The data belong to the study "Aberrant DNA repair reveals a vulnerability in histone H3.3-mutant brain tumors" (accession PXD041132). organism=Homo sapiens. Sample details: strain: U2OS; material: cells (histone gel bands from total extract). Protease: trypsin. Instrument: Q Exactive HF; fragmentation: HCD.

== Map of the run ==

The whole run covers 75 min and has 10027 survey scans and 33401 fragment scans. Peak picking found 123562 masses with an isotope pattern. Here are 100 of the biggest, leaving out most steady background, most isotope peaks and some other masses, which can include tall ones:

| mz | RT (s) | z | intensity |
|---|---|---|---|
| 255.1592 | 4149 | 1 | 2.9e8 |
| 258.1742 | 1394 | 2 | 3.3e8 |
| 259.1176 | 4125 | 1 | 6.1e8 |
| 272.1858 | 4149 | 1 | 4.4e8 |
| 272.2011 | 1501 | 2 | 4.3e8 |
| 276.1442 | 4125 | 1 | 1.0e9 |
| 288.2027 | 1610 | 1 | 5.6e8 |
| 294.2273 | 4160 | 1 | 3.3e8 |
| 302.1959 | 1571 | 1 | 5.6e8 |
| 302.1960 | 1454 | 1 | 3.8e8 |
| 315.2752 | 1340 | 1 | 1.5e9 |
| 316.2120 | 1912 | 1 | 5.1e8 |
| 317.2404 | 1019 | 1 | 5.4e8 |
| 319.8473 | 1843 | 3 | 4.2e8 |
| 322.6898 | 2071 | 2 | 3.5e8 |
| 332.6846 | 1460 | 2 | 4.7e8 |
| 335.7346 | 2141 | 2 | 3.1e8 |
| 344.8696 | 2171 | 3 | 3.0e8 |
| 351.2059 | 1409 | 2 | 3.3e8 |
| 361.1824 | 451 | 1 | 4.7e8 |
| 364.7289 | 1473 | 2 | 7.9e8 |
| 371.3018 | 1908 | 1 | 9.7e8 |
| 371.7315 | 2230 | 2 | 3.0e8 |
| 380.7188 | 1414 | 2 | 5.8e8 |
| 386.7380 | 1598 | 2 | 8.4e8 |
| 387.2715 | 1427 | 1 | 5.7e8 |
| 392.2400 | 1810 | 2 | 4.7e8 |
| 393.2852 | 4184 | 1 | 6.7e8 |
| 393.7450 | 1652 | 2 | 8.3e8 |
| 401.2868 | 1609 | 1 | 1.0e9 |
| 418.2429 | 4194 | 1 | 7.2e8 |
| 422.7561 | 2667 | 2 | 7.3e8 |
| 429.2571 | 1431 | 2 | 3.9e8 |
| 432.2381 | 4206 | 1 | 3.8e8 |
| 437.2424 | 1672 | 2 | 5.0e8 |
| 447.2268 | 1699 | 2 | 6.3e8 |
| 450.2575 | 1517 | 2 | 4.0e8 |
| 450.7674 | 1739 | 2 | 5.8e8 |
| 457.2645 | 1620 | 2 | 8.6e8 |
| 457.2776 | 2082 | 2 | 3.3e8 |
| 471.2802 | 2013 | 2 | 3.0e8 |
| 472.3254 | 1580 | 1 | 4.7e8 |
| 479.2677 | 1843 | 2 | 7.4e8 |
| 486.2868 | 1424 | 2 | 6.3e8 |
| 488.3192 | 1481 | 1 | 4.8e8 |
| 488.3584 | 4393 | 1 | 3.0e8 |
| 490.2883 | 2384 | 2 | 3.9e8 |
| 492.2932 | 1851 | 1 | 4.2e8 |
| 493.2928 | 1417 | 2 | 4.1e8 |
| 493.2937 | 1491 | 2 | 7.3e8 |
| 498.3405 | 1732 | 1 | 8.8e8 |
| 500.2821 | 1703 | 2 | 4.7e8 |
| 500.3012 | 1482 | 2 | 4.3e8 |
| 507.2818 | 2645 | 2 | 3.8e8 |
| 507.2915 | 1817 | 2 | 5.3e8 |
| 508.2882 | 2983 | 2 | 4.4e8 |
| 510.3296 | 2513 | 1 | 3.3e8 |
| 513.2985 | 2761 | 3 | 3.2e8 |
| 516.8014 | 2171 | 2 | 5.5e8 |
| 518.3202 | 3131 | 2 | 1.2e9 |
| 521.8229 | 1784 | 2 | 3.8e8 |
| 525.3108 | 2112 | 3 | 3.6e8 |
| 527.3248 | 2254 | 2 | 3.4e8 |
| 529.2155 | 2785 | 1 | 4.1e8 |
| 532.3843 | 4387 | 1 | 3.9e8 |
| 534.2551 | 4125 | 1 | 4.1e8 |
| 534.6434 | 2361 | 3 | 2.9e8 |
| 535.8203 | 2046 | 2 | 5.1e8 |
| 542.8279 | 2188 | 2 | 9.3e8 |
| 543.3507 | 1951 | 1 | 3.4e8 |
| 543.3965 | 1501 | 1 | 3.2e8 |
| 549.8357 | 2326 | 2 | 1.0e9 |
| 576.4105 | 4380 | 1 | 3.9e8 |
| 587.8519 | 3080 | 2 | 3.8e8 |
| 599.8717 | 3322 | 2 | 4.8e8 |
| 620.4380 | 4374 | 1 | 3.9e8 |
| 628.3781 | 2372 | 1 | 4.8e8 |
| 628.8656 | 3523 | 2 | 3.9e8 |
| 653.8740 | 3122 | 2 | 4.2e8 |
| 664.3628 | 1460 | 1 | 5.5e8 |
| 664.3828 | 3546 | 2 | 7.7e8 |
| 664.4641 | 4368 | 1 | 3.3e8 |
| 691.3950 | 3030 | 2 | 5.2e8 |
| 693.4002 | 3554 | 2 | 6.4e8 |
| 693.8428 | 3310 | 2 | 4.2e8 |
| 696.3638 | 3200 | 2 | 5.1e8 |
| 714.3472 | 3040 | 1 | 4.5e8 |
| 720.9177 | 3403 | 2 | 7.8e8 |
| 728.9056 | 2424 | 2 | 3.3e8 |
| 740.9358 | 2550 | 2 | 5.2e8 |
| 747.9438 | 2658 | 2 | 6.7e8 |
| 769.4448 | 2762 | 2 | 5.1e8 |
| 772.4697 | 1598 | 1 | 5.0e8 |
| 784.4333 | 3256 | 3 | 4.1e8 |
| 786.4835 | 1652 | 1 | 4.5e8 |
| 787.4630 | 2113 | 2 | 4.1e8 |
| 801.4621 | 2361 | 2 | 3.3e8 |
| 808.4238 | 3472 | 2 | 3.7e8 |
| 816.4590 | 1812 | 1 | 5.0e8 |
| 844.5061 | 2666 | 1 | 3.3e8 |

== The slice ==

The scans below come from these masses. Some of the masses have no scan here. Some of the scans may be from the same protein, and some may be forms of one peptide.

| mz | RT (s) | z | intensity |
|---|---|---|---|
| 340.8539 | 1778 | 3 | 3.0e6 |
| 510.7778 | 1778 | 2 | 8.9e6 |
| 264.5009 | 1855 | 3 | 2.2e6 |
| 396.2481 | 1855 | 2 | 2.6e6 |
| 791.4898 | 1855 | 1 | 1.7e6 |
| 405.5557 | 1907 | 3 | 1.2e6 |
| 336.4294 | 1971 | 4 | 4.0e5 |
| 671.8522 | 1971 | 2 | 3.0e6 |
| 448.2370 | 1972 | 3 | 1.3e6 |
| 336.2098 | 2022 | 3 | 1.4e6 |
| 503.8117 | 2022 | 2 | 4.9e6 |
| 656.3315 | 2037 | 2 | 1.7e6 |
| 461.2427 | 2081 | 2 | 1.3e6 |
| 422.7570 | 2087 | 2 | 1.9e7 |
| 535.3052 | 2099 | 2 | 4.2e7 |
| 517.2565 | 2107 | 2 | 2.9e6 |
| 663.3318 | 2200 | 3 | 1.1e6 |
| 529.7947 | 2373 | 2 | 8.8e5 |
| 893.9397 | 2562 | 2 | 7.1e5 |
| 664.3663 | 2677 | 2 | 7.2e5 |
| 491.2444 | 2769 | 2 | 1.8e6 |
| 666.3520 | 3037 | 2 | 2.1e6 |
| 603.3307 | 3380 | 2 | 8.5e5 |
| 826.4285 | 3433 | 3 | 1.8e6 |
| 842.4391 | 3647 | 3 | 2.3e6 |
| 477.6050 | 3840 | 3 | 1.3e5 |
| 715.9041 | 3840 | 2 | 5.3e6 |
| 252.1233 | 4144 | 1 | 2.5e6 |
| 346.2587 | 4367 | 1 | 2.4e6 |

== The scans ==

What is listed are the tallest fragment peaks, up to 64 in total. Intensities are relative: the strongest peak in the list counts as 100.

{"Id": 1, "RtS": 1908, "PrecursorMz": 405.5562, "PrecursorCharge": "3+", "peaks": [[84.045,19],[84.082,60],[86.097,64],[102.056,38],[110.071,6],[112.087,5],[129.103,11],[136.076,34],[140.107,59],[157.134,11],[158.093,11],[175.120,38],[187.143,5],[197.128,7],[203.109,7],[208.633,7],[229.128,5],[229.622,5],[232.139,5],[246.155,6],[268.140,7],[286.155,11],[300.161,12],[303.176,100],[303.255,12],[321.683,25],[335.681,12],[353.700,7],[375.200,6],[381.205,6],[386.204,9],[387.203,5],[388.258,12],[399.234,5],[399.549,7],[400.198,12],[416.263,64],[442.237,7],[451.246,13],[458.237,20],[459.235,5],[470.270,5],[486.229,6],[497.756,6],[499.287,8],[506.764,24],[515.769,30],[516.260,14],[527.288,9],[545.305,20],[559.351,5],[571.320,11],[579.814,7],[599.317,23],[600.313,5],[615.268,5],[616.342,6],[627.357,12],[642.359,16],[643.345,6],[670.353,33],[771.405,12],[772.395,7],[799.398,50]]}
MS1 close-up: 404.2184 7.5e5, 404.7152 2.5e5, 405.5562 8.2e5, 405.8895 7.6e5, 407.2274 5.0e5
Interpreted peaks: y1 +R 175.12 | y2 +A 246.16 | y3 +G 303.18 | y4 +L 416.26 | y4++ 208.63 | y5 +E 545.31 | y6 +A 616.34 | y8++ +RE 451.25 | y9++ +E 515.77 | b3 +K(prop)ER 470.27 | b4 +E 599.32 | b4++ 300.16 | b5 +A 670.35 | b5++ 335.68 | b6 +E 799.40 | b6++ 400.20 | y1-NH3 158.09 | y2-NH3 229.13 | y3-NH3 286.16 | y4-NH3 399.23 | y5-H2O 527.29 | y8-H2O++ 442.24 | y9-H2O++ 506.76 | a1 157.13 | a4 571.32 | a5 642.36 | a6 771.41 | parent-H2O+++ 399.55 | int(EREA) 486.23 | imm(E-H2O) 84.05 | imm(L/I) 86.10 | imm(E) 102.06 | imm(R-NH3) 112.09
Potential peptides:
1. K(prop)EREAELGAR: 0.65
2. (prop)-KEREAELGAR: 0.25
The peaks do not settle the modification site.
Protein: Polyadenylate-binding protein 1 (PABPC1, P11940) (or a close relative)

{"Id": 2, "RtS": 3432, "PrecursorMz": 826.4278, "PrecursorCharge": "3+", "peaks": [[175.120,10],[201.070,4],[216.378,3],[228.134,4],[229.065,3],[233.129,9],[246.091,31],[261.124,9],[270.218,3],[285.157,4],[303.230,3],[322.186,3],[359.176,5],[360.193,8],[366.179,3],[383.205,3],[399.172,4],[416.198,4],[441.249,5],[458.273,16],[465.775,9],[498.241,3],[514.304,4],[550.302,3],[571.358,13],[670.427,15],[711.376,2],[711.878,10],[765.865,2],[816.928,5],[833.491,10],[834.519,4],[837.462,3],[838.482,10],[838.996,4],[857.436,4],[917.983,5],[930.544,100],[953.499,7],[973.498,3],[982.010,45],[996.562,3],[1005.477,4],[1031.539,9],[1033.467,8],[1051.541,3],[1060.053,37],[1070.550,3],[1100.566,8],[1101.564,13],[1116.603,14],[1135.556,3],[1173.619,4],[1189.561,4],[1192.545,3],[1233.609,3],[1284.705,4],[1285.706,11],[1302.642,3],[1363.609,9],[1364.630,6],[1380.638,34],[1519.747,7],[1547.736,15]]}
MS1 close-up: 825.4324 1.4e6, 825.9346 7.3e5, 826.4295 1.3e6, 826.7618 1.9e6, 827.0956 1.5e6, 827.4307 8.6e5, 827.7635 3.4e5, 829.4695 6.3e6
Interpreted peaks: y1 +R 175.12 | y4 +PSV 458.27 | y5 +L 571.36 | y6 +V 670.43 | y7 +Y 833.49 | y8 +P 930.54 | y8++ 465.78 | y15++ 917.98 | y16++ +A 953.50 | y17++ +G 982.01 | y18++ +V 1031.54 | y19++ +G 1060.05 | y20++ +L 1116.60 | y21++ +N 1173.62 | b2 +MN 246.09 | b3 +L 359.18 | b4 +G 416.20 | b11 1192.55 | b13 +NG 1363.61 | b14 +K(prop) 1547.74 | y4-NH3 441.25 | y17-NH3++ 973.50 | y19-NH3++ 1051.54 | b2-NH3 229.07 | b4-NH3 399.17 | b5-NH3 498.24 | a14 1519.75 | int(NL) 228.13 | int(PY-CO) 233.13 | int(PY) 261.12 | int(NLG) 285.16 | int(PYV) 360.19
Potential peptides:
1. MNLGVGAYRDDNGK(prop)PYVLPSVR: 0.90
Protein: Aspartate aminotransferase, mitochondrial (GOT2, P00505)

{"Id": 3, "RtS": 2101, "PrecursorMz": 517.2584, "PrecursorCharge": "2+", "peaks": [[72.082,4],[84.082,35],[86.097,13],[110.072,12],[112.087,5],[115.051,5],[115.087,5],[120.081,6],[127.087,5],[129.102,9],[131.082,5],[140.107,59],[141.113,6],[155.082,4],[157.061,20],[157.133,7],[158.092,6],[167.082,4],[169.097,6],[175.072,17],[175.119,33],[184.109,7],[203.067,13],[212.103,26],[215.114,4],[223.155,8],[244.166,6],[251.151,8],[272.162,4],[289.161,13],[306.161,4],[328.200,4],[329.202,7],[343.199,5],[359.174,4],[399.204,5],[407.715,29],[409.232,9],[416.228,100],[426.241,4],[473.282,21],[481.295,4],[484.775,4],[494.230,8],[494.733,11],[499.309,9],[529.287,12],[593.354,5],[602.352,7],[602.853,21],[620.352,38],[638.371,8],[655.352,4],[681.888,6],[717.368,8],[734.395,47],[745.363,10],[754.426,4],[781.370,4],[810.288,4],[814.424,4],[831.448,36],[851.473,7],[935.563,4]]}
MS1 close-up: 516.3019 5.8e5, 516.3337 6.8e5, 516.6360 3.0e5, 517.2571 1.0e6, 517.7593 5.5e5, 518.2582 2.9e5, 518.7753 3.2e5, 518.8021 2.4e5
Interpreted peaks: y1 +R 175.12 | y2 +N 289.16 | y3 +K(prop) 473.28 | y4 +F 620.35 | y5 +N 734.40 | y6 +P 831.45 | y6++ 416.23 | b2 +SD 203.07 | y1-NH3 158.09 | y5-NH3 717.37 | y6-NH3 814.42 | y6-NH3++ 407.72 | a2 175.07 | int(PN-CO) 184.11 | int(PN) 212.10 | int(PNF) 359.17 | imm(R-NH3) 112.09 | imm(F) 120.08
Potential peptides:
1. SDPNFK(prop)NR: 0.90
Protein: Mitochondrial import receptor subunit TOM20 homolog (TOMM20, Q15388)

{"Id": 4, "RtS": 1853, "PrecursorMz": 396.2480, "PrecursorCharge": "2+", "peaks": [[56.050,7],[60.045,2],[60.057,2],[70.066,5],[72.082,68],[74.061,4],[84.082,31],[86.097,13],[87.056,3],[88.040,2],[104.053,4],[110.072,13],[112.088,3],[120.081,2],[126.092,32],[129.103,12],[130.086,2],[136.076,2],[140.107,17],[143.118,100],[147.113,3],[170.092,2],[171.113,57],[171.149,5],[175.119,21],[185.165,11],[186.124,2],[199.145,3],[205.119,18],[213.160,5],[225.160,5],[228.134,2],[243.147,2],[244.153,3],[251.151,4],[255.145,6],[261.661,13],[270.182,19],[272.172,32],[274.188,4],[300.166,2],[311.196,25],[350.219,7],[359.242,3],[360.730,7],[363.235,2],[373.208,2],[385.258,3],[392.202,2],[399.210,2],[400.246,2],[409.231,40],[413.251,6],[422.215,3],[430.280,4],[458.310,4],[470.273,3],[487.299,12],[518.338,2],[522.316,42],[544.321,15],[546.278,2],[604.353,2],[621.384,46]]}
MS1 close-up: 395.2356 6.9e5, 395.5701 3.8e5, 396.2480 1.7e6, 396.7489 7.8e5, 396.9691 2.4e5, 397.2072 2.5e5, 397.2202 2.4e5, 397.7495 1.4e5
Interpreted peaks: y1 +R 175.12 | y2 +P 272.17 | y3 +H 409.23 | y4 +L 522.32 | y4++ 261.66 | y5 +V 621.38 | y5++ 311.20 | y6++ +V 360.73 | b2 +AV 171.11 | b3 +V 270.18 | y2-NH3 255.15 | y3-NH3 392.20 | y5-NH3 604.35 | a2 143.12 | int(VV-CO) 171.15 | int(VL-CO) 185.17 | int(VV) 199.15 | int(VL) 213.16 | int(LH) 251.15 | int(VLH) 350.22 | imm(P) 70.07 | imm(V) 72.08 | imm(L/I) 86.10 | imm(H) 110.07 | imm(R-NH3) 112.09
Potential peptides:
1. AVVLHPR: 0.99
Protein: Pleiotropic regulator 1 (PLRG1, O43660)

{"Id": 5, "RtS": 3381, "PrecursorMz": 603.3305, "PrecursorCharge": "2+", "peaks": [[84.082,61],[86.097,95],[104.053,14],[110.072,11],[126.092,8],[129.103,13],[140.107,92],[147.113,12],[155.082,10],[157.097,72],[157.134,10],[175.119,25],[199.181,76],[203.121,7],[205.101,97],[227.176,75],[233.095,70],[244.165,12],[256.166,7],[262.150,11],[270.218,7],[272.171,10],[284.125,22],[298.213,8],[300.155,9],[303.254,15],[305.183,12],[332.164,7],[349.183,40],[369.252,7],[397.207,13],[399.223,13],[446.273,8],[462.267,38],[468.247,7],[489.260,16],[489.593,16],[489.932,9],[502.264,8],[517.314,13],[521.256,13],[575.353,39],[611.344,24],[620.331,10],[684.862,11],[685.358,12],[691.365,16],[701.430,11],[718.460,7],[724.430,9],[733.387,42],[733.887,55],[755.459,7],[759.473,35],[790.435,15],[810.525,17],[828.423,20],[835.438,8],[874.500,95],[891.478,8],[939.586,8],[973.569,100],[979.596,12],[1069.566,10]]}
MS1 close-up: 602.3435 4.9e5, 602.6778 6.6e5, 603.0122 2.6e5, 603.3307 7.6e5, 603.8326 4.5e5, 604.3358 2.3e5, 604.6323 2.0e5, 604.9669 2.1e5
Interpreted peaks: y1 +R 175.12 | y2 +S 262.15 | y3 +S 349.18 | y4 +L 462.27 | y5 +L 575.35 | y6 +K(prop) 759.47 | y7 +D 874.50 | y8 +V 973.57 | b2 +TM 233.10 | b3 +V 332.16 | a2 205.10 | int(LL-CO) 199.18 | int(LL) 227.18 | int(K(prop)L-CO) 270.22 | int(K(prop)L) 298.21 | int(DK(prop)) 300.16 | int(VDK(prop)) 399.22 | imm(L/I) 86.10 | imm(M) 104.05
Potential peptides:
1. TMVDK(prop)LLSSR: 0.90
Protein: Serine/threonine-protein kinase PLK1 (PLK1, P53350)

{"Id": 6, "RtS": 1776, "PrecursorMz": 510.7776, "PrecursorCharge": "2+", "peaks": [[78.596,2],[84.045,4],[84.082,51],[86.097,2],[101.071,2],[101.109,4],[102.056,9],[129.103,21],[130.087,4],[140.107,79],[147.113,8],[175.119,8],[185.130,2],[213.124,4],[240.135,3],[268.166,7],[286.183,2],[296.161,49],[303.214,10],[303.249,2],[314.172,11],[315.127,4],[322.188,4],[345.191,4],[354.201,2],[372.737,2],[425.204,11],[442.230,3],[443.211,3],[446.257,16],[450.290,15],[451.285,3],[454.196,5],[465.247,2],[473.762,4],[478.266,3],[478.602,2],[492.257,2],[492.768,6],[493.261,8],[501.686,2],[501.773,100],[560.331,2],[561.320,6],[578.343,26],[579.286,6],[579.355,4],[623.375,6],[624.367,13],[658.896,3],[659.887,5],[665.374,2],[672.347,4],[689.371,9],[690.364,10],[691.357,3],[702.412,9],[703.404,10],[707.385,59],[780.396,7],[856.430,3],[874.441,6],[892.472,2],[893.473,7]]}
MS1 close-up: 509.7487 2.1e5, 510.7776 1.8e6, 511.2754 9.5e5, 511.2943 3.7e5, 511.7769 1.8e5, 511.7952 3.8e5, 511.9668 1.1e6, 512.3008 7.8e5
Interpreted peaks: y1 +K 147.11 | y2 +R 303.21 | y3 +F 450.29 | y4 +Q 578.34 | y5 +E 707.39 | y5++ 354.20 | y6++ +K(prop) 446.26 | b2 +EK(prop) 314.17 | b3 +E 443.21 | b6 +QFR 874.44 | y1-H2O 129.10 | y1-NH3 130.09 | y4-H2O 560.33 | y4-NH3 561.32 | y5-H2O 689.37 | y5-NH3 690.36 | y5-H2O++ 345.19 | b2-H2O 296.16 | b3-H2O 425.20 | b6-H2O 856.43 | a1 102.06 | parent-H2O++ 501.77 | int(K(prop)EQ) 442.23 | imm(E-H2O) 84.05 | imm(K-NH3) 84.08 | imm(Q) 101.07 | imm(K) 101.11
Potential peptides:
1. EK(prop)EQFRK: 0.90
Protein: Heterogeneous nuclear ribonucleoproteins A2/B1 (HNRNPA2B1, P22626)

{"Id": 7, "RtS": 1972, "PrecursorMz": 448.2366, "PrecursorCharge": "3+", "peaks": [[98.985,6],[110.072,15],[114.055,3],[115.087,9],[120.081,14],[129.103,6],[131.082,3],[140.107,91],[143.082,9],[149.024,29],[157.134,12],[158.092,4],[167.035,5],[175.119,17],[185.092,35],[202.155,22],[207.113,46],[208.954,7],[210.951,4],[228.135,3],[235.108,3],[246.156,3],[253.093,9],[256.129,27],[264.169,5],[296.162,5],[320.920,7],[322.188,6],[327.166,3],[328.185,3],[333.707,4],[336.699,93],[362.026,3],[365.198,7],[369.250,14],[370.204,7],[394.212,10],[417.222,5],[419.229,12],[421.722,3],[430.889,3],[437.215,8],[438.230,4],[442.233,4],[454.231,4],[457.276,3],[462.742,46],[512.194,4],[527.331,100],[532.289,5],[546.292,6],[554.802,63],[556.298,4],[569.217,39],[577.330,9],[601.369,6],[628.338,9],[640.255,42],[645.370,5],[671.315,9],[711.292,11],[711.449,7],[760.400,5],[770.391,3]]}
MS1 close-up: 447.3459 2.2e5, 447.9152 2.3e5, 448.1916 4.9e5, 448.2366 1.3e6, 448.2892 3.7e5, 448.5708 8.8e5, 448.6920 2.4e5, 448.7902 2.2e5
Interpreted peaks: y1 +R 175.12 | y2 +A 246.16 | y4 +GN 417.22 | y6++ +VR 336.70 | y7++ +D 394.21 | y8++ +H 462.74 | y9++ +K(prop) 554.80 | y9+++ 370.20 | y10++ +F 628.34 | b2 +SF 235.11 | b3 +K(prop) 419.23 | b5 +HD 671.32 | b6 +V 770.39 | y1-NH3 158.09 | y6-NH3++ 328.19 | y8-NH3++ 454.23 | y9-NH3++ 546.29 | a2 207.11 | parent-H2O+++ 442.23 | int(K(prop)HD) 437.22 | imm(H) 110.07 | imm(F) 120.08
Potential peptides:
1. SFK(prop)HDVRGNAR: 0.90
Protein: Heat shock 70 kDa protein 14 (HSPA14, Q0VDF9)

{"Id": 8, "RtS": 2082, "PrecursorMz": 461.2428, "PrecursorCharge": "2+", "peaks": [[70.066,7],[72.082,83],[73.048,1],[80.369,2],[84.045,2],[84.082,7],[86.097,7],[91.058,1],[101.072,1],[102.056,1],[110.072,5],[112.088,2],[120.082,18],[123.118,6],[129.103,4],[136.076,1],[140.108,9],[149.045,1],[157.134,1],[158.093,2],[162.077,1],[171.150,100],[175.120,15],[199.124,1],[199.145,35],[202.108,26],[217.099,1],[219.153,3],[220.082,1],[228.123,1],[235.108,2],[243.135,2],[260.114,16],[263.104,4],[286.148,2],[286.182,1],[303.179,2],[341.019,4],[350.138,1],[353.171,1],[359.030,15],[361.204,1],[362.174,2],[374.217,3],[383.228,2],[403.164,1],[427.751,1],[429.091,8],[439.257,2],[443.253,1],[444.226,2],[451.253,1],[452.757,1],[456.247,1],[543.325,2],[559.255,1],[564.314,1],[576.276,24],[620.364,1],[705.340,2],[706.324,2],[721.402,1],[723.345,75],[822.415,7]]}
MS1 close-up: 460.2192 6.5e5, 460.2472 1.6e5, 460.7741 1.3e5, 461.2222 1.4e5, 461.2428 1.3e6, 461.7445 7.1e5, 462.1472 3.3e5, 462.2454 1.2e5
Interpreted peaks: y1 +R 175.12 | y2 +Q 303.18 | y3 +A 374.22 | y5 +DS 576.28 | y6 +F 723.35 | y6++ 362.17 | y7 +V 822.42 | b2 +VV 199.15 | y1-NH3 158.09 | y4-NH3 444.23 | y5-NH3 559.26 | y6-H2O 705.34 | y6-NH3 706.32 | y6-H2O++ 353.17 | a2 171.15 | int(FD-CO) 235.11 | int(FD) 263.10 | int(FDS) 350.14 | imm(V) 72.08 | imm(Q-NH3) 84.05 | imm(Q) 101.07 | imm(R-NH3) 112.09 | imm(F) 120.08
Potential peptides:
1. VVFDSAQR: 0.99
Protein: Acylamino-acid-releasing enzyme (APEH, P13798)

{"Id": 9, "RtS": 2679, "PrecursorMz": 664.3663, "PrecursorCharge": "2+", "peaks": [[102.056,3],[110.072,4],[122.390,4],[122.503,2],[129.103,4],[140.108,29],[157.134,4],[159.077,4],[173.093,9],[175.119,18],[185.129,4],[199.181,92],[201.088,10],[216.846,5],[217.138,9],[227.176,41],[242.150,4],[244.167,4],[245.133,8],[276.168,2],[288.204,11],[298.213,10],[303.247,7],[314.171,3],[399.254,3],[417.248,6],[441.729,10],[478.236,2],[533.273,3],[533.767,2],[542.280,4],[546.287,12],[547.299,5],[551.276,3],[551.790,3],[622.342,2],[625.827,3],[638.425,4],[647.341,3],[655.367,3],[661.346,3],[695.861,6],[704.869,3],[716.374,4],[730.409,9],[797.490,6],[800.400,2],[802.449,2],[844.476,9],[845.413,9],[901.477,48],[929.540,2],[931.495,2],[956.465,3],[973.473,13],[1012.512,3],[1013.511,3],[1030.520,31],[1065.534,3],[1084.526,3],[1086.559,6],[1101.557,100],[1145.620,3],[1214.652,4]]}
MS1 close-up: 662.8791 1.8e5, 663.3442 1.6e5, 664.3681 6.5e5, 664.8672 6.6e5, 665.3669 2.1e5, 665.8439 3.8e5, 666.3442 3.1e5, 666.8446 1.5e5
Interpreted peaks: y1 +R 175.12 | y2 +L 288.20 | y3 +E 417.25 | y4 +E 546.29 | y5 +K(prop) 730.41 | y7 +GN 901.48 | y8 +E 1030.52 | y9 +A 1101.56 | y10 +I 1214.65 | b2 +LI 227.18 | b3 +A 298.21 | y8-H2O 1012.51 | y9-NH3 1084.53 | y9-H2O++ 542.28 | a2 199.18 | parent-H2O++ 655.37 | int(IA-CO) 157.13 | int(AE-CO) 173.09 | int(IA) 185.13 | int(AE) 201.09 | int(K(prop)E) 314.17 | imm(E) 102.06 | y8-H2O isotope 1013.51
Potential peptides:
1. LIAEGNK(prop)EELR: 0.90
Protein: Phosphopentomutase (PGM2, Q96G03)

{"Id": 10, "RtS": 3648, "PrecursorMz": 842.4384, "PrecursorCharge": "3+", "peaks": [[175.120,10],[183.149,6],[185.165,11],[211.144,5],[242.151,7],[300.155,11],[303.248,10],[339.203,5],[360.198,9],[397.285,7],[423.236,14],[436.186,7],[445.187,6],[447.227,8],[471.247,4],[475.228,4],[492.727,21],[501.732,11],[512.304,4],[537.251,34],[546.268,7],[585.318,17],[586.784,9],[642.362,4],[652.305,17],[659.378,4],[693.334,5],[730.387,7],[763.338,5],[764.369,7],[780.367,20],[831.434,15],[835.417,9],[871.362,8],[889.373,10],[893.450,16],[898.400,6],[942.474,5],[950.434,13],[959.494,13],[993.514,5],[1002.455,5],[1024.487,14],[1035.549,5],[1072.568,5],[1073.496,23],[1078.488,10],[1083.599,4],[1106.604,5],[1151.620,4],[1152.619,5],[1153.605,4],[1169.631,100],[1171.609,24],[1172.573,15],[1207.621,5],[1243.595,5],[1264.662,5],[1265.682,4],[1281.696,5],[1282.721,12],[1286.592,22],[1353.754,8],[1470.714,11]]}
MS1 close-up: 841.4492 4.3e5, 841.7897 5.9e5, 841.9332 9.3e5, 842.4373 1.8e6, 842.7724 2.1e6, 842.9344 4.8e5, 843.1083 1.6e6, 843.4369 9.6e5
Interpreted peaks: y1 +R 175.12 | y3 +AN 360.20 | y4 +D 475.23 | y5 +A 546.27 | y6 +K(prop) 730.39 | y7 +T 831.43 | y8 +Q 959.49 | y9 +L 1072.57 | y10 +P 1169.63 | y10++ 585.32 | y11 +L 1282.72 | y12 +A 1353.75 | b9 889.37 | b10 +L 1002.46 | b11 +A 1073.50 | b12 +V 1172.57 | b13 +A 1243.60 | y8-NH3 942.47 | y8-H2O++ 471.25 | y10-H2O 1151.62 | y11-NH3 1265.68 | b9-H2O 871.36 | int(LP-CO) 183.15 | int(LP) 211.14 | int(LQ) 242.15 | int(PLQ) 339.20 | y10-H2O isotope 1152.62
Potential peptides:
1. MPSESAAQSLAVALPLQTK(prop)ADANR: 0.90
Protein: Pleiotropic regulator 1 (PLRG1, O43660)

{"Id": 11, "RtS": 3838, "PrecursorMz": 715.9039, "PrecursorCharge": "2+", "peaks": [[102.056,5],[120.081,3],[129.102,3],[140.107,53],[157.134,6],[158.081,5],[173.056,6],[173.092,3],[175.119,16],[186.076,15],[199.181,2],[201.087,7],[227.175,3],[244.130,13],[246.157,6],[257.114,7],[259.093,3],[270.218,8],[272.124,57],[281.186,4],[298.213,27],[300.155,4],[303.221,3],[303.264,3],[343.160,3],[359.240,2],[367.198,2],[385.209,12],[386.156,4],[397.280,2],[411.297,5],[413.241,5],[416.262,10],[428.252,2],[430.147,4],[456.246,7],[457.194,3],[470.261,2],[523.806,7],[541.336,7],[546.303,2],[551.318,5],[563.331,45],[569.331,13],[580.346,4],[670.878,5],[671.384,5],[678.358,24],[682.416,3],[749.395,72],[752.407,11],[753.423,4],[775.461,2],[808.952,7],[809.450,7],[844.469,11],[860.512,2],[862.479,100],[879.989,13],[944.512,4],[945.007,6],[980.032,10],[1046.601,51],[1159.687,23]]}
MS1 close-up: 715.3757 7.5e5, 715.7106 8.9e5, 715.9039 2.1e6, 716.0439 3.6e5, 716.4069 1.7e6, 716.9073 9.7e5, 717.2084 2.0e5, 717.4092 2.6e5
Interpreted peaks: y1 +R 175.12 | y2 +A 246.16 | y3 +L 359.24 | y4 +G 416.26 | y5 +F 563.33 | y6 +D 678.36 | y7 +A 749.40 | y8 +L 862.48 | y9 +K(prop) 1046.60 | y9++ 523.81 | y10 +L 1159.69 | y10++ 580.35 | b2 +DG 173.06 | b3 +V 272.12 | b4 +L 385.21 | b5 +K(prop) 569.33 | b6 +L 682.42 | y5-NH3 546.30 | y8-H2O 844.47 | b4-H2O 367.20 | b5-H2O 551.32 | a3 244.13 | a5 541.34 | int(LK(prop)-CO) 270.22 | int(LK(prop)) 298.21 | int(LAD) 300.16 | int(VLK(prop)) 397.28 | int(LK(prop)L) 411.30 | imm(F) 120.08
Potential peptides:
1. DGVLK(prop)LADFGLAR: 0.90
Protein: Cyclin-dependent kinase 9 (CDK9, P50750)

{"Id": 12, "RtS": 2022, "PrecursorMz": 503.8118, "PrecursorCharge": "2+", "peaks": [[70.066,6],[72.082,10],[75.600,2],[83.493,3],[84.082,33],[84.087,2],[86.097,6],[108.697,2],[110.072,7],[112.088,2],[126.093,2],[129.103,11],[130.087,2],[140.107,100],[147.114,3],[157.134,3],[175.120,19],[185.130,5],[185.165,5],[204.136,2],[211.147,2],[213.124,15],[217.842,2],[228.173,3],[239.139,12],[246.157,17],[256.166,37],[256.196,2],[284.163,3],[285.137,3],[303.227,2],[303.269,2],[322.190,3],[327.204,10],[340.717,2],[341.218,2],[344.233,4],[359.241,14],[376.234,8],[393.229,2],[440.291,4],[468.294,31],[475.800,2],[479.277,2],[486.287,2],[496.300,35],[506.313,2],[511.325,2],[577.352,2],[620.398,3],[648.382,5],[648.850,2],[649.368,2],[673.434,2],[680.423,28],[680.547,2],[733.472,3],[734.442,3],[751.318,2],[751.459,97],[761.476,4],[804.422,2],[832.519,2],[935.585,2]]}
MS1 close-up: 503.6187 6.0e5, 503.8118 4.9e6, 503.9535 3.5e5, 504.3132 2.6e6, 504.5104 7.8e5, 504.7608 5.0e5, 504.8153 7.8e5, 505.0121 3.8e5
Interpreted peaks: y1 +R 175.12 | y2 +A 246.16 | y3 +L 359.24 | y4 +H 496.30 | y5 +K(prop) 680.42 | y5++ 340.72 | y6 +A 751.46 | y6++ 376.23 | y7 +K(prop) 935.59 | y7++ 468.29 | b2 +AK(prop) 256.17 | b3 +A 327.20 | b4 +K(prop) 511.33 | b5 +H 648.38 | b6 +L 761.48 | y4-NH3 479.28 | b2-NH3 239.14 | a2 228.17 | a6 733.47 | int(LA-CO) 157.13 | int(LA) 185.13 | int(K(prop)H) 322.19 | int(AK(prop)H) 393.23 | int(K(prop)AK(prop)) 440.29 | int(AK(prop)HL) 506.31 | int(K(prop)AK(prop)H) 577.35 | imm(L/I) 86.10 | imm(H) 110.07 | imm(R-NH3) 112.09
Potential peptides:
1. AK(prop)AK(prop)HLAR: 0.90
Protein: MICOS complex subunit MIC19 (CHCHD3, Q9NX63)

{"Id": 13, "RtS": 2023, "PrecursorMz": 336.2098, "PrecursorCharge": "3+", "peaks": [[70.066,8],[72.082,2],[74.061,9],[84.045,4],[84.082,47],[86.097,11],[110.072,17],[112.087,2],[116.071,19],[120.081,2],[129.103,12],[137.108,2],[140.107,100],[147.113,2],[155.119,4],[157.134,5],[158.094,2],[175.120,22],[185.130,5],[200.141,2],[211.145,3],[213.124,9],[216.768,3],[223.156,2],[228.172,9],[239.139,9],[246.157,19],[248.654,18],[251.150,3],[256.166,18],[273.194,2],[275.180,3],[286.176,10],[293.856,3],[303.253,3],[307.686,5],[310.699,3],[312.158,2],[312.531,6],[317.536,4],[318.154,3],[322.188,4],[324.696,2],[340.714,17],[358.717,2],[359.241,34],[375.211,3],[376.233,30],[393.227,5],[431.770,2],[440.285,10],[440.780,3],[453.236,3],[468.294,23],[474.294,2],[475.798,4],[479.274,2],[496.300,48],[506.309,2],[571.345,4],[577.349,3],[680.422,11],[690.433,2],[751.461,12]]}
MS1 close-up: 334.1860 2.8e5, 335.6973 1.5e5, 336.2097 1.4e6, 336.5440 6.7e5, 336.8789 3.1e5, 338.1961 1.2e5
The same neutral mass as scan 12, in a different charge state and at about the same time. Recurring here: that scan's y2, y3, y4, y5, y5++, y6, y6++ and y7++.
Interpreted peaks: y1 +R 175.12 | y2 +A 246.16 | y3 +L 359.24 | y4 +H 496.30 | y4++ 248.65 | y5 +K(prop) 680.42 | y5++ 340.71 | y6 +A 751.46 | y6++ 376.23 | y7++ +K(prop) 468.29 | y7+++ 312.53 | b2 +AK(prop) 256.17 | b5++ +AK(prop)H 324.70 | y1-NH3 158.09 | y4-NH3 479.27 | b2-NH3 239.14 | a2 228.17 | int(LA-CO) 157.13 | int(LA) 185.13 | int(HL-CO) 223.16 | int(HL) 251.15 | int(K(prop)H) 322.19 | int(AK(prop)H) 393.23 | int(K(prop)AK(prop)) 440.29 | int(AK(prop)HL) 506.31 | int(K(prop)AK(prop)H) 577.35 | imm(L/I) 86.10 | imm(H) 110.07 | imm(R-NH3) 112.09
Potential peptides:
1. AK(prop)AK(prop)HLAR: 0.90
Protein: MICOS complex subunit MIC19 (CHCHD3, Q9NX63)

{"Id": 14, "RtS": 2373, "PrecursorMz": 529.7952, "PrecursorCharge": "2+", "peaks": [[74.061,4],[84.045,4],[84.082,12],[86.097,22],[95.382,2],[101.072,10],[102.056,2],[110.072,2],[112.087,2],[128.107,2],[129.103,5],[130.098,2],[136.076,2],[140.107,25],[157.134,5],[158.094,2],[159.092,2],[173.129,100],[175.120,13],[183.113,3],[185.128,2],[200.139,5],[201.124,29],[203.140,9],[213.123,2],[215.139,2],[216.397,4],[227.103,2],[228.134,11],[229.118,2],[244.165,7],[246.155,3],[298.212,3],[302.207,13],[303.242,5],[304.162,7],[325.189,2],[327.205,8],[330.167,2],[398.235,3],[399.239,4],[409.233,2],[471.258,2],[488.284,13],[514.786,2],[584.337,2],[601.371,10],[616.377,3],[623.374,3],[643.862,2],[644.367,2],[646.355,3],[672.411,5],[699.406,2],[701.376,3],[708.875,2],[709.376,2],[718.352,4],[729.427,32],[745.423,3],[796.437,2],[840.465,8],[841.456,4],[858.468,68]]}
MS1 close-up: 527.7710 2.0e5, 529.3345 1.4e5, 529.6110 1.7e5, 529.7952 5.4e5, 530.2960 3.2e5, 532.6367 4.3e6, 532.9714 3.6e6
Interpreted peaks: y1 +R 175.12 | y2 +E 304.16 | y3 +K(prop) 488.28 | y4 +L 601.37 | y5 +A 672.41 | y6 +G 729.43 | y7 +E 858.47 | b2 +TV 201.12 | b3 +E 330.17 | y1-NH3 158.09 | y3-NH3 471.26 | y4-NH3 584.34 | y7-H2O 840.47 | b2-H2O 183.11 | a1 74.06 | a2 173.13 | int(AL-CO) 157.13 | int(AL) 185.13 | int(VE) 229.12 | int(LK(prop)) 298.21 | imm(E-H2O) 84.05 | imm(L/I) 86.10 | imm(E) 102.06 | imm(R-NH3) 112.09
Potential peptides:
1. TVEGALK(prop)ER: 0.90
Protein: MICOS complex subunit MIC60 (IMMT, Q16891)

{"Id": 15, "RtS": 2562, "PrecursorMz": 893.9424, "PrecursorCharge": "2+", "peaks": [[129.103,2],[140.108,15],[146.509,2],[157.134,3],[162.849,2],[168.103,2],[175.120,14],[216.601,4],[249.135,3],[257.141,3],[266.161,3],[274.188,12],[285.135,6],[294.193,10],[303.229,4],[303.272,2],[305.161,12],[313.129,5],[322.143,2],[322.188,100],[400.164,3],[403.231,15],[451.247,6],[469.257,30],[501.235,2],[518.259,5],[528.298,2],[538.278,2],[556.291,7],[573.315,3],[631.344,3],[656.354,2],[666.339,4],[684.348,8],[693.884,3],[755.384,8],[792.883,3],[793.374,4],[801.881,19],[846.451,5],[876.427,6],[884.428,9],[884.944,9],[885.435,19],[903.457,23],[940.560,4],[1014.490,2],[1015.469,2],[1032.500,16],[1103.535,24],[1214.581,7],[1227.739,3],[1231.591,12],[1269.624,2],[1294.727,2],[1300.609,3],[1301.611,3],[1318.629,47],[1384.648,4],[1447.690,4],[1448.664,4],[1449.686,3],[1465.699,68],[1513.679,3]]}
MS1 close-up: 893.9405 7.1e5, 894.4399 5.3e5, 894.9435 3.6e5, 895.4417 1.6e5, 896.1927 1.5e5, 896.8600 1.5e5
Interpreted peaks: y1 +R 175.12 | y2 +V 274.19 | y3 +E 403.23 | y4 +D 518.26 | y5 +L 631.34 | y8 +GSQ 903.46 | y9 +E 1032.50 | y10 +A 1103.54 | y11 +Q 1231.59 | y12 +S 1318.63 | y13 +F 1465.70 | y14++ +H 801.88 | b2 +K(prop)H 322.19 | b3 +F 469.26 | b4 +S 556.29 | b5 +Q 684.35 | b6 +A 755.38 | b7 +E 884.43 | b11 1269.62 | b12 +D 1384.65 | y4-NH3 501.24 | y9-H2O 1014.49 | y9-NH3 1015.47 | y12-H2O 1300.61 | y12-NH3 1301.61 | y13-H2O 1447.69 | y13-NH3 1448.66 | y14-H2O++ 792.88 | y14-NH3++ 793.37 | b2-NH3 305.16 | b3-H2O 451.25 | b4-H2O 538.28 | b5-H2O 666.34 | a1 157.13 | a2 294.19 | a4 528.30 | a5 656.35 | parent-H2O++ 884.94 | parent-NH3++ 885.44 | int(HF-CO) 257.14 | int(HF) 285.14
Potential peptides:
1. K(prop)HFSQAEGSQLDEVR: 0.90
Protein: E3 ubiquitin-protein transferase MAEA (MAEA, Q7L5Y9)

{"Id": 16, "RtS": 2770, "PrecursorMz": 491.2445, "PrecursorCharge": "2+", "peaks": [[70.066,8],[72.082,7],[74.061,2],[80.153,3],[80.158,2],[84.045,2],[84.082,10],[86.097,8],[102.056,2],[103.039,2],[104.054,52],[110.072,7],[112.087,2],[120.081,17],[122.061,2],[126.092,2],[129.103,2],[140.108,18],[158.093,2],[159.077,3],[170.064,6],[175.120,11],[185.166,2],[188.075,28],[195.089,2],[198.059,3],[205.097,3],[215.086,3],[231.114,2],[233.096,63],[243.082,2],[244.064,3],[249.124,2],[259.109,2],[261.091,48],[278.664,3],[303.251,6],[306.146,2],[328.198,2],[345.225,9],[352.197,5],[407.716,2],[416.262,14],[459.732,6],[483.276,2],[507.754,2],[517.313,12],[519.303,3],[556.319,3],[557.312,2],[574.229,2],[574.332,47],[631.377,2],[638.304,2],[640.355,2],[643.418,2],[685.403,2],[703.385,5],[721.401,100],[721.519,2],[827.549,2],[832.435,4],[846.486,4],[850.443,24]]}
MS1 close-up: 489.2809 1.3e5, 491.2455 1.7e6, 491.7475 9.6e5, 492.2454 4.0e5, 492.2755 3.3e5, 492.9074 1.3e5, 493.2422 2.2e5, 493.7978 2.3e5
Interpreted peaks: y1 +R 175.12 | y3 +GL 345.23 | y4 +A 416.26 | y5 +T 517.31 | y6 +G 574.33 | y7 +F 721.40 | y8 +E 850.44 | b2 +ME 261.09 | y1-NH3 158.09 | y3-NH3 328.20 | y6-H2O 556.32 | y6-H2O++ 278.66 | y7-H2O 703.39 | y7-H2O++ 352.20 | y8-H2O 832.44 | b2-H2O 243.08 | a2 233.10 | int(GT) 159.08 | int(FG) 205.10 | int(FGT) 306.15 | imm(T) 74.06 | imm(E-H2O) 84.05 | imm(L/I) 86.10 | imm(E) 102.06 | imm(M) 104.05 | imm(R-NH3) 112.09 | imm(F) 120.08
Potential peptides:
1. MEFGTAGLR: 0.99
Protein: Phosphopentomutase (PGM2, Q96G03)

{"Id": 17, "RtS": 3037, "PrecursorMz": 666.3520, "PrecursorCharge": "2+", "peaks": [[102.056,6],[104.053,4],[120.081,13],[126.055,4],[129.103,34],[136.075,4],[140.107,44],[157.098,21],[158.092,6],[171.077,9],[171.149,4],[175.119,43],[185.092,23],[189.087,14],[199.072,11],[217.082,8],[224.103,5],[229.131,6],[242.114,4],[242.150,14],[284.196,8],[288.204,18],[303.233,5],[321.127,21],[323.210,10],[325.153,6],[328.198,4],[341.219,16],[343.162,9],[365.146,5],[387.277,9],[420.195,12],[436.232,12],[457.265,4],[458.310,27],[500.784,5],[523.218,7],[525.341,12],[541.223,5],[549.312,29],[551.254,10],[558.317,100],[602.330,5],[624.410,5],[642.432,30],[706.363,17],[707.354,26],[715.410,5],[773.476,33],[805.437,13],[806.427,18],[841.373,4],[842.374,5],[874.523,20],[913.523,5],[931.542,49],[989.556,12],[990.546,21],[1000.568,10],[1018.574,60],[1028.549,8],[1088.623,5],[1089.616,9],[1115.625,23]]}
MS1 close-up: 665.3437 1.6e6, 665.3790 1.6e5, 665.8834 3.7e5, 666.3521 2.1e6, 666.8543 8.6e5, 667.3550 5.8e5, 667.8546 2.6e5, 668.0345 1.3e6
Interpreted peaks: y1 +R 175.12 | y2 +L 288.20 | y3 +V 387.28 | y4 +A 458.31 | y5 +K(prop) 642.43 | y6 +M 773.48 | y7 +T 874.52 | y8 +G 931.54 | y9 +S 1018.57 | y10 +P 1115.63 | y10++ 558.32 | b2 +ES 217.08 | y1-NH3 158.09 | y8-H2O 913.52 | y8-H2O++ 457.27 | y9-H2O 1000.57 | y9-H2O++ 500.78 | y10-H2O++ 549.31 | b2-H2O 199.07 | b6-H2O 541.22 | a1 102.06 | a2 189.09 | int(SP-CO) 157.10 | int(SP) 185.09 | int(PSG-H2O) 224.10 | int(PSG) 242.11 | int(AVL) 284.20 | int(PSGT) 343.16 | imm(M) 104.05
Potential peptides:
1. ESPSGTMK(prop)AVLR: 0.90
Protein: Acylamino-acid-releasing enzyme (APEH, P13798)

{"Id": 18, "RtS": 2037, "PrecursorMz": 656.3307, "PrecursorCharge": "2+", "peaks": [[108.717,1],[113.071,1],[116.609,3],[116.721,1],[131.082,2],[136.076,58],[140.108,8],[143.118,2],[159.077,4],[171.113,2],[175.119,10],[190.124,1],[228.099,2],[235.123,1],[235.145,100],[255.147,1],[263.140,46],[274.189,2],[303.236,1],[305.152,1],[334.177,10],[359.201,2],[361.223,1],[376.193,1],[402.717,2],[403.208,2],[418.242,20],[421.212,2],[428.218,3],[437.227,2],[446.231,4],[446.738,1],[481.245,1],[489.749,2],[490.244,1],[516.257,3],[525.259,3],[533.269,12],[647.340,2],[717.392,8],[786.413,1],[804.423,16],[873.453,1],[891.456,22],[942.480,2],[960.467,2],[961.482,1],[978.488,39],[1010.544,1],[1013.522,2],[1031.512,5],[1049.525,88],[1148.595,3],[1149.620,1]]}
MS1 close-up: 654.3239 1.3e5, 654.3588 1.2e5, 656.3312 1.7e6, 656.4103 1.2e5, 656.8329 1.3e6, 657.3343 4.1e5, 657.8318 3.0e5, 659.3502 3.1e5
Interpreted peaks: y1 +R 175.12 | y2 +V 274.19 | y3 +S 361.22 | y4 +G 418.24 | y5 +D 533.27 | y6 +K(prop) 717.39 | y6++ 359.20 | y7 +S 804.42 | y7++ 402.72 | y8 +S 891.46 | y8++ 446.23 | y9 +S 978.49 | y9++ 489.75 | y10 +A 1049.53 | y11 +V 1148.60 | b2 +YV 263.14 | b3 +A 334.18 | b4 +S 421.21 | y7-H2O 786.41 | y8-H2O 873.45 | y8-H2O++ 437.23 | y10-H2O 1031.51 | y10-H2O++ 516.26 | a2 235.15 | int(AS-CO) 131.08 | int(VA-CO) 143.12 | int(AS) 159.08 | int(VA) 171.11 | imm(Y) 136.08
Potential peptides:
1. YVASSSK(prop)DGSVR: 0.90
Protein: Notchless protein homolog 1 (NLE1, Q9NVX2)

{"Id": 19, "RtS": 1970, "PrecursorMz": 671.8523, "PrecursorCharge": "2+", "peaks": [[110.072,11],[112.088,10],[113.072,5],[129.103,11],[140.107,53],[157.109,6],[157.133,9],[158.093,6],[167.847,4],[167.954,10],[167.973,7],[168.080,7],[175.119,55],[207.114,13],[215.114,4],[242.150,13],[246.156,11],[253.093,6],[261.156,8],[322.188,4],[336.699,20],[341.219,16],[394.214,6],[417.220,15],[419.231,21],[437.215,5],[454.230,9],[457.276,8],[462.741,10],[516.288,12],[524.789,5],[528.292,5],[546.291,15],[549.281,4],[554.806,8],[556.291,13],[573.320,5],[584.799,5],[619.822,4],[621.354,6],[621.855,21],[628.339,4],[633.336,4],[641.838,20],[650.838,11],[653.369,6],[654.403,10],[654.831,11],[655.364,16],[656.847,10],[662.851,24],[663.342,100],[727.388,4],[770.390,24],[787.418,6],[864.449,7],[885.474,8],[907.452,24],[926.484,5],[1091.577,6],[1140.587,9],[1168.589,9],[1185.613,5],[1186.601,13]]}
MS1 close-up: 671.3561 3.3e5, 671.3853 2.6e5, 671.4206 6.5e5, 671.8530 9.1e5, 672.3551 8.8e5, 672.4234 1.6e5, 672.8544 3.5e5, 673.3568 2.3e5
The same neutral mass as scan 7, at another charge and at about the same time. Shared peaks include that scan's y1, y2, y4, y6++, y7++, y8++, y9++ and y10++.
Interpreted peaks: y1 +R 175.12 | y2 +A 246.16 | y4 +GN 417.22 | y5 +R 573.32 | y6++ +V 336.70 | y7 +D 787.42 | y7++ 394.21 | y8++ +H 462.74 | y9++ +K(prop) 554.81 | y10++ +F 628.34 | b3 +SFK(prop) 419.23 | b4 +H 556.29 | b6 +DV 770.39 | b7 +R 926.48 | b9++ +GN 549.28 | b10 +A 1168.59 | b10++ 584.80 | y1-H2O 157.11 | y1-NH3 158.09 | y6-NH3 655.36 | y8-NH3 907.45 | y8-NH3++ 454.23 | y9-NH3 1091.58 | y9-NH3++ 546.29 | y10-NH3++ 619.82 | a2 207.11 | a4 528.29 | a10 1140.59 | parent-H2O++ 662.85 | parent-NH3++ 663.34 | int(HD) 253.09 | int(K(prop)H) 322.19 | int(K(prop)HD) 437.22 | imm(H) 110.07 | imm(R-NH3) 112.09
Potential peptides:
1. SFK(prop)HDVRGNAR: 0.90
Protein: Heat shock 70 kDa protein 14 (HSPA14, Q0VDF9)

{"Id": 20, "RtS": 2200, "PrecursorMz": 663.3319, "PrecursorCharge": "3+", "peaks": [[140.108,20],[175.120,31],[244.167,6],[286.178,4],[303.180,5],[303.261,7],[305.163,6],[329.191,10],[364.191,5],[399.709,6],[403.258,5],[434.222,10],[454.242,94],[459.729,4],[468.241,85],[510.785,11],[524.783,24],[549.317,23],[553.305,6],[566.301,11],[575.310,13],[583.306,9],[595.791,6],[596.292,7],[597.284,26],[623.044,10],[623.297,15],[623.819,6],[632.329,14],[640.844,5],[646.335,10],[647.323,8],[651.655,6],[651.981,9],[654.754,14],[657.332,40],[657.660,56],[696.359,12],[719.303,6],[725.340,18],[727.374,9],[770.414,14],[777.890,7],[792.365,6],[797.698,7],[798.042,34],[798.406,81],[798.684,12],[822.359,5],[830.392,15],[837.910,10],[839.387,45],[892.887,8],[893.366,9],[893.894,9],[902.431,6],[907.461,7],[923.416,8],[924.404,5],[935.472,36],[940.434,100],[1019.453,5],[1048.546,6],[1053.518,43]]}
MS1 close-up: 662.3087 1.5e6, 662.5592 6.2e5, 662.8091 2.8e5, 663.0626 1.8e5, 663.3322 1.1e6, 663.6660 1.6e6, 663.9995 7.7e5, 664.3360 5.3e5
Interpreted peaks: y1 +R 175.12 | y2 +Q 303.18 | y3 +M 434.22 | y4 +Y 597.28 | y5 +Q 725.34 | y6 +N 839.39 | y7 +T 940.43 | y8 +L 1053.52 | y9++ +H 595.79 | y13++ 837.91 | y14++ +E 902.43 | b5 727.37 | b5++ 364.19 | b6 +A 798.41 | b6++ 399.71 | b7 +H 935.47 | b7++ 468.24 | b8 +L 1048.55 | b8++ 524.78 | b9++ +T 575.31 | b10++ +N 632.33 | b11++ +Q 696.36 | b12++ +Y 777.89 | y6-NH3 822.36 | y7-NH3 923.42 | b7-NH3++ 459.73 | b9-H2O++ 566.30 | b10-NH3++ 623.82 | a2 286.18 | a6 770.41 | parent-H2O+++ 657.33 | parent-NH3+++ 657.66 | y9++ isotope 596.29
Potential peptides:
1. K(prop)EERQAHLTNQYMQR: 0.60
2. (prop)-KEERQAHLTNQYMQR: 0.30
The peaks do not settle the modification site.
Protein: Polyadenylate-binding protein 1 (PABPC1, P11940)

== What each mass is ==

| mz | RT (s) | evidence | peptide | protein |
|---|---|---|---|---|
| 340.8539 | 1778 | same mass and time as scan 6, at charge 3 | EK(prop)EQFRK | HNRNPA2B1 |
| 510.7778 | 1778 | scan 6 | EK(prop)EQFRK | HNRNPA2B1 |
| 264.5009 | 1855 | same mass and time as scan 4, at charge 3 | AVVLHPR | PLRG1 |
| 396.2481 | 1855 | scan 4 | AVVLHPR | PLRG1 |
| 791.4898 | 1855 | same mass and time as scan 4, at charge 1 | AVVLHPR | PLRG1 |
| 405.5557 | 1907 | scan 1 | K(prop)EREAELGAR (site uncertain) | PABPC1 (or a close relative) |
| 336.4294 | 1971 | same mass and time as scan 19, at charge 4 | SFK(prop)HDVRGNAR | HSPA14 |
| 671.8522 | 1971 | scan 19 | SFK(prop)HDVRGNAR | HSPA14 |
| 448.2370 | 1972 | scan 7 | SFK(prop)HDVRGNAR | HSPA14 |
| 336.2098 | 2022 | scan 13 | AK(prop)AK(prop)HLAR | CHCHD3 |
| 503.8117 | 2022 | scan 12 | AK(prop)AK(prop)HLAR | CHCHD3 |
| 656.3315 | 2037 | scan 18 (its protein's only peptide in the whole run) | YVASSSK(prop)DGSVR | NLE1 (rests on one peptide) |
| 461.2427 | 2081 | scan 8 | VVFDSAQR | APEH |
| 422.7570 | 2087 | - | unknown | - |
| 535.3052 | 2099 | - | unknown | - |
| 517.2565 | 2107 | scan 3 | SDPNFK(prop)NR | TOMM20 |
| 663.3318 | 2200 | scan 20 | K(prop)EERQAHLTNQYMQR (site uncertain) | PABPC1 |
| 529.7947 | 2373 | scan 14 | TVEGALK(prop)ER | IMMT |
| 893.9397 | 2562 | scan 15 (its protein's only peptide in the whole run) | K(prop)HFSQAEGSQLDEVR | MAEA (rests on one peptide) |
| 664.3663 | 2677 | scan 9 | LIAEGNK(prop)EELR | PGM2 |
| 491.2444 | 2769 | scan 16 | MEFGTAGLR | PGM2 |
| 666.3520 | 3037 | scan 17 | ESPSGTMK(prop)AVLR | APEH |
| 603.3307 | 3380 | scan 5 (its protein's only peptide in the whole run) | TMVDK(prop)LLSSR | PLK1 (rests on one peptide) |
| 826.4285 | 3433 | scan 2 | MNLGVGAYRDDNGK(prop)PYVLPSVR | GOT2 |
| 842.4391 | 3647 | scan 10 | MPSESAAQSLAVALPLQTK(prop)ADANR | PLRG1 |
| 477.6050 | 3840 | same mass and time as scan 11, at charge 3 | DGVLK(prop)LADFGLAR | CDK9 |
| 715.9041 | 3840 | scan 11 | DGVLK(prop)LADFGLAR | CDK9 |
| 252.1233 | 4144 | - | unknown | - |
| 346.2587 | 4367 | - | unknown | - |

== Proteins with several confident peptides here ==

- Scans 1 and 20: 2 peptides of Polyadenylate-binding protein 1 (PABPC1, P11940). These scans cover residues 177-186 and 371-385 of its 636 residues. 1 of the peptides could also come from a close relative.
- Scans 4 and 10: 2 peptides of Pleiotropic regulator 1 (PLRG1, O43660). These scans cover residues 117-140 and 377-383 of its 514 residues.
- Scans 8 and 17: 2 peptides of Acylamino-acid-releasing enzyme (APEH, P13798). These scans cover residues 96-107 and 376-383 of its 732 residues.
- Scans 9 and 16: 2 peptides of Phosphopentomutase (PGM2, Q96G03). These scans cover residues 38-48 and 55-63 of its 612 residues.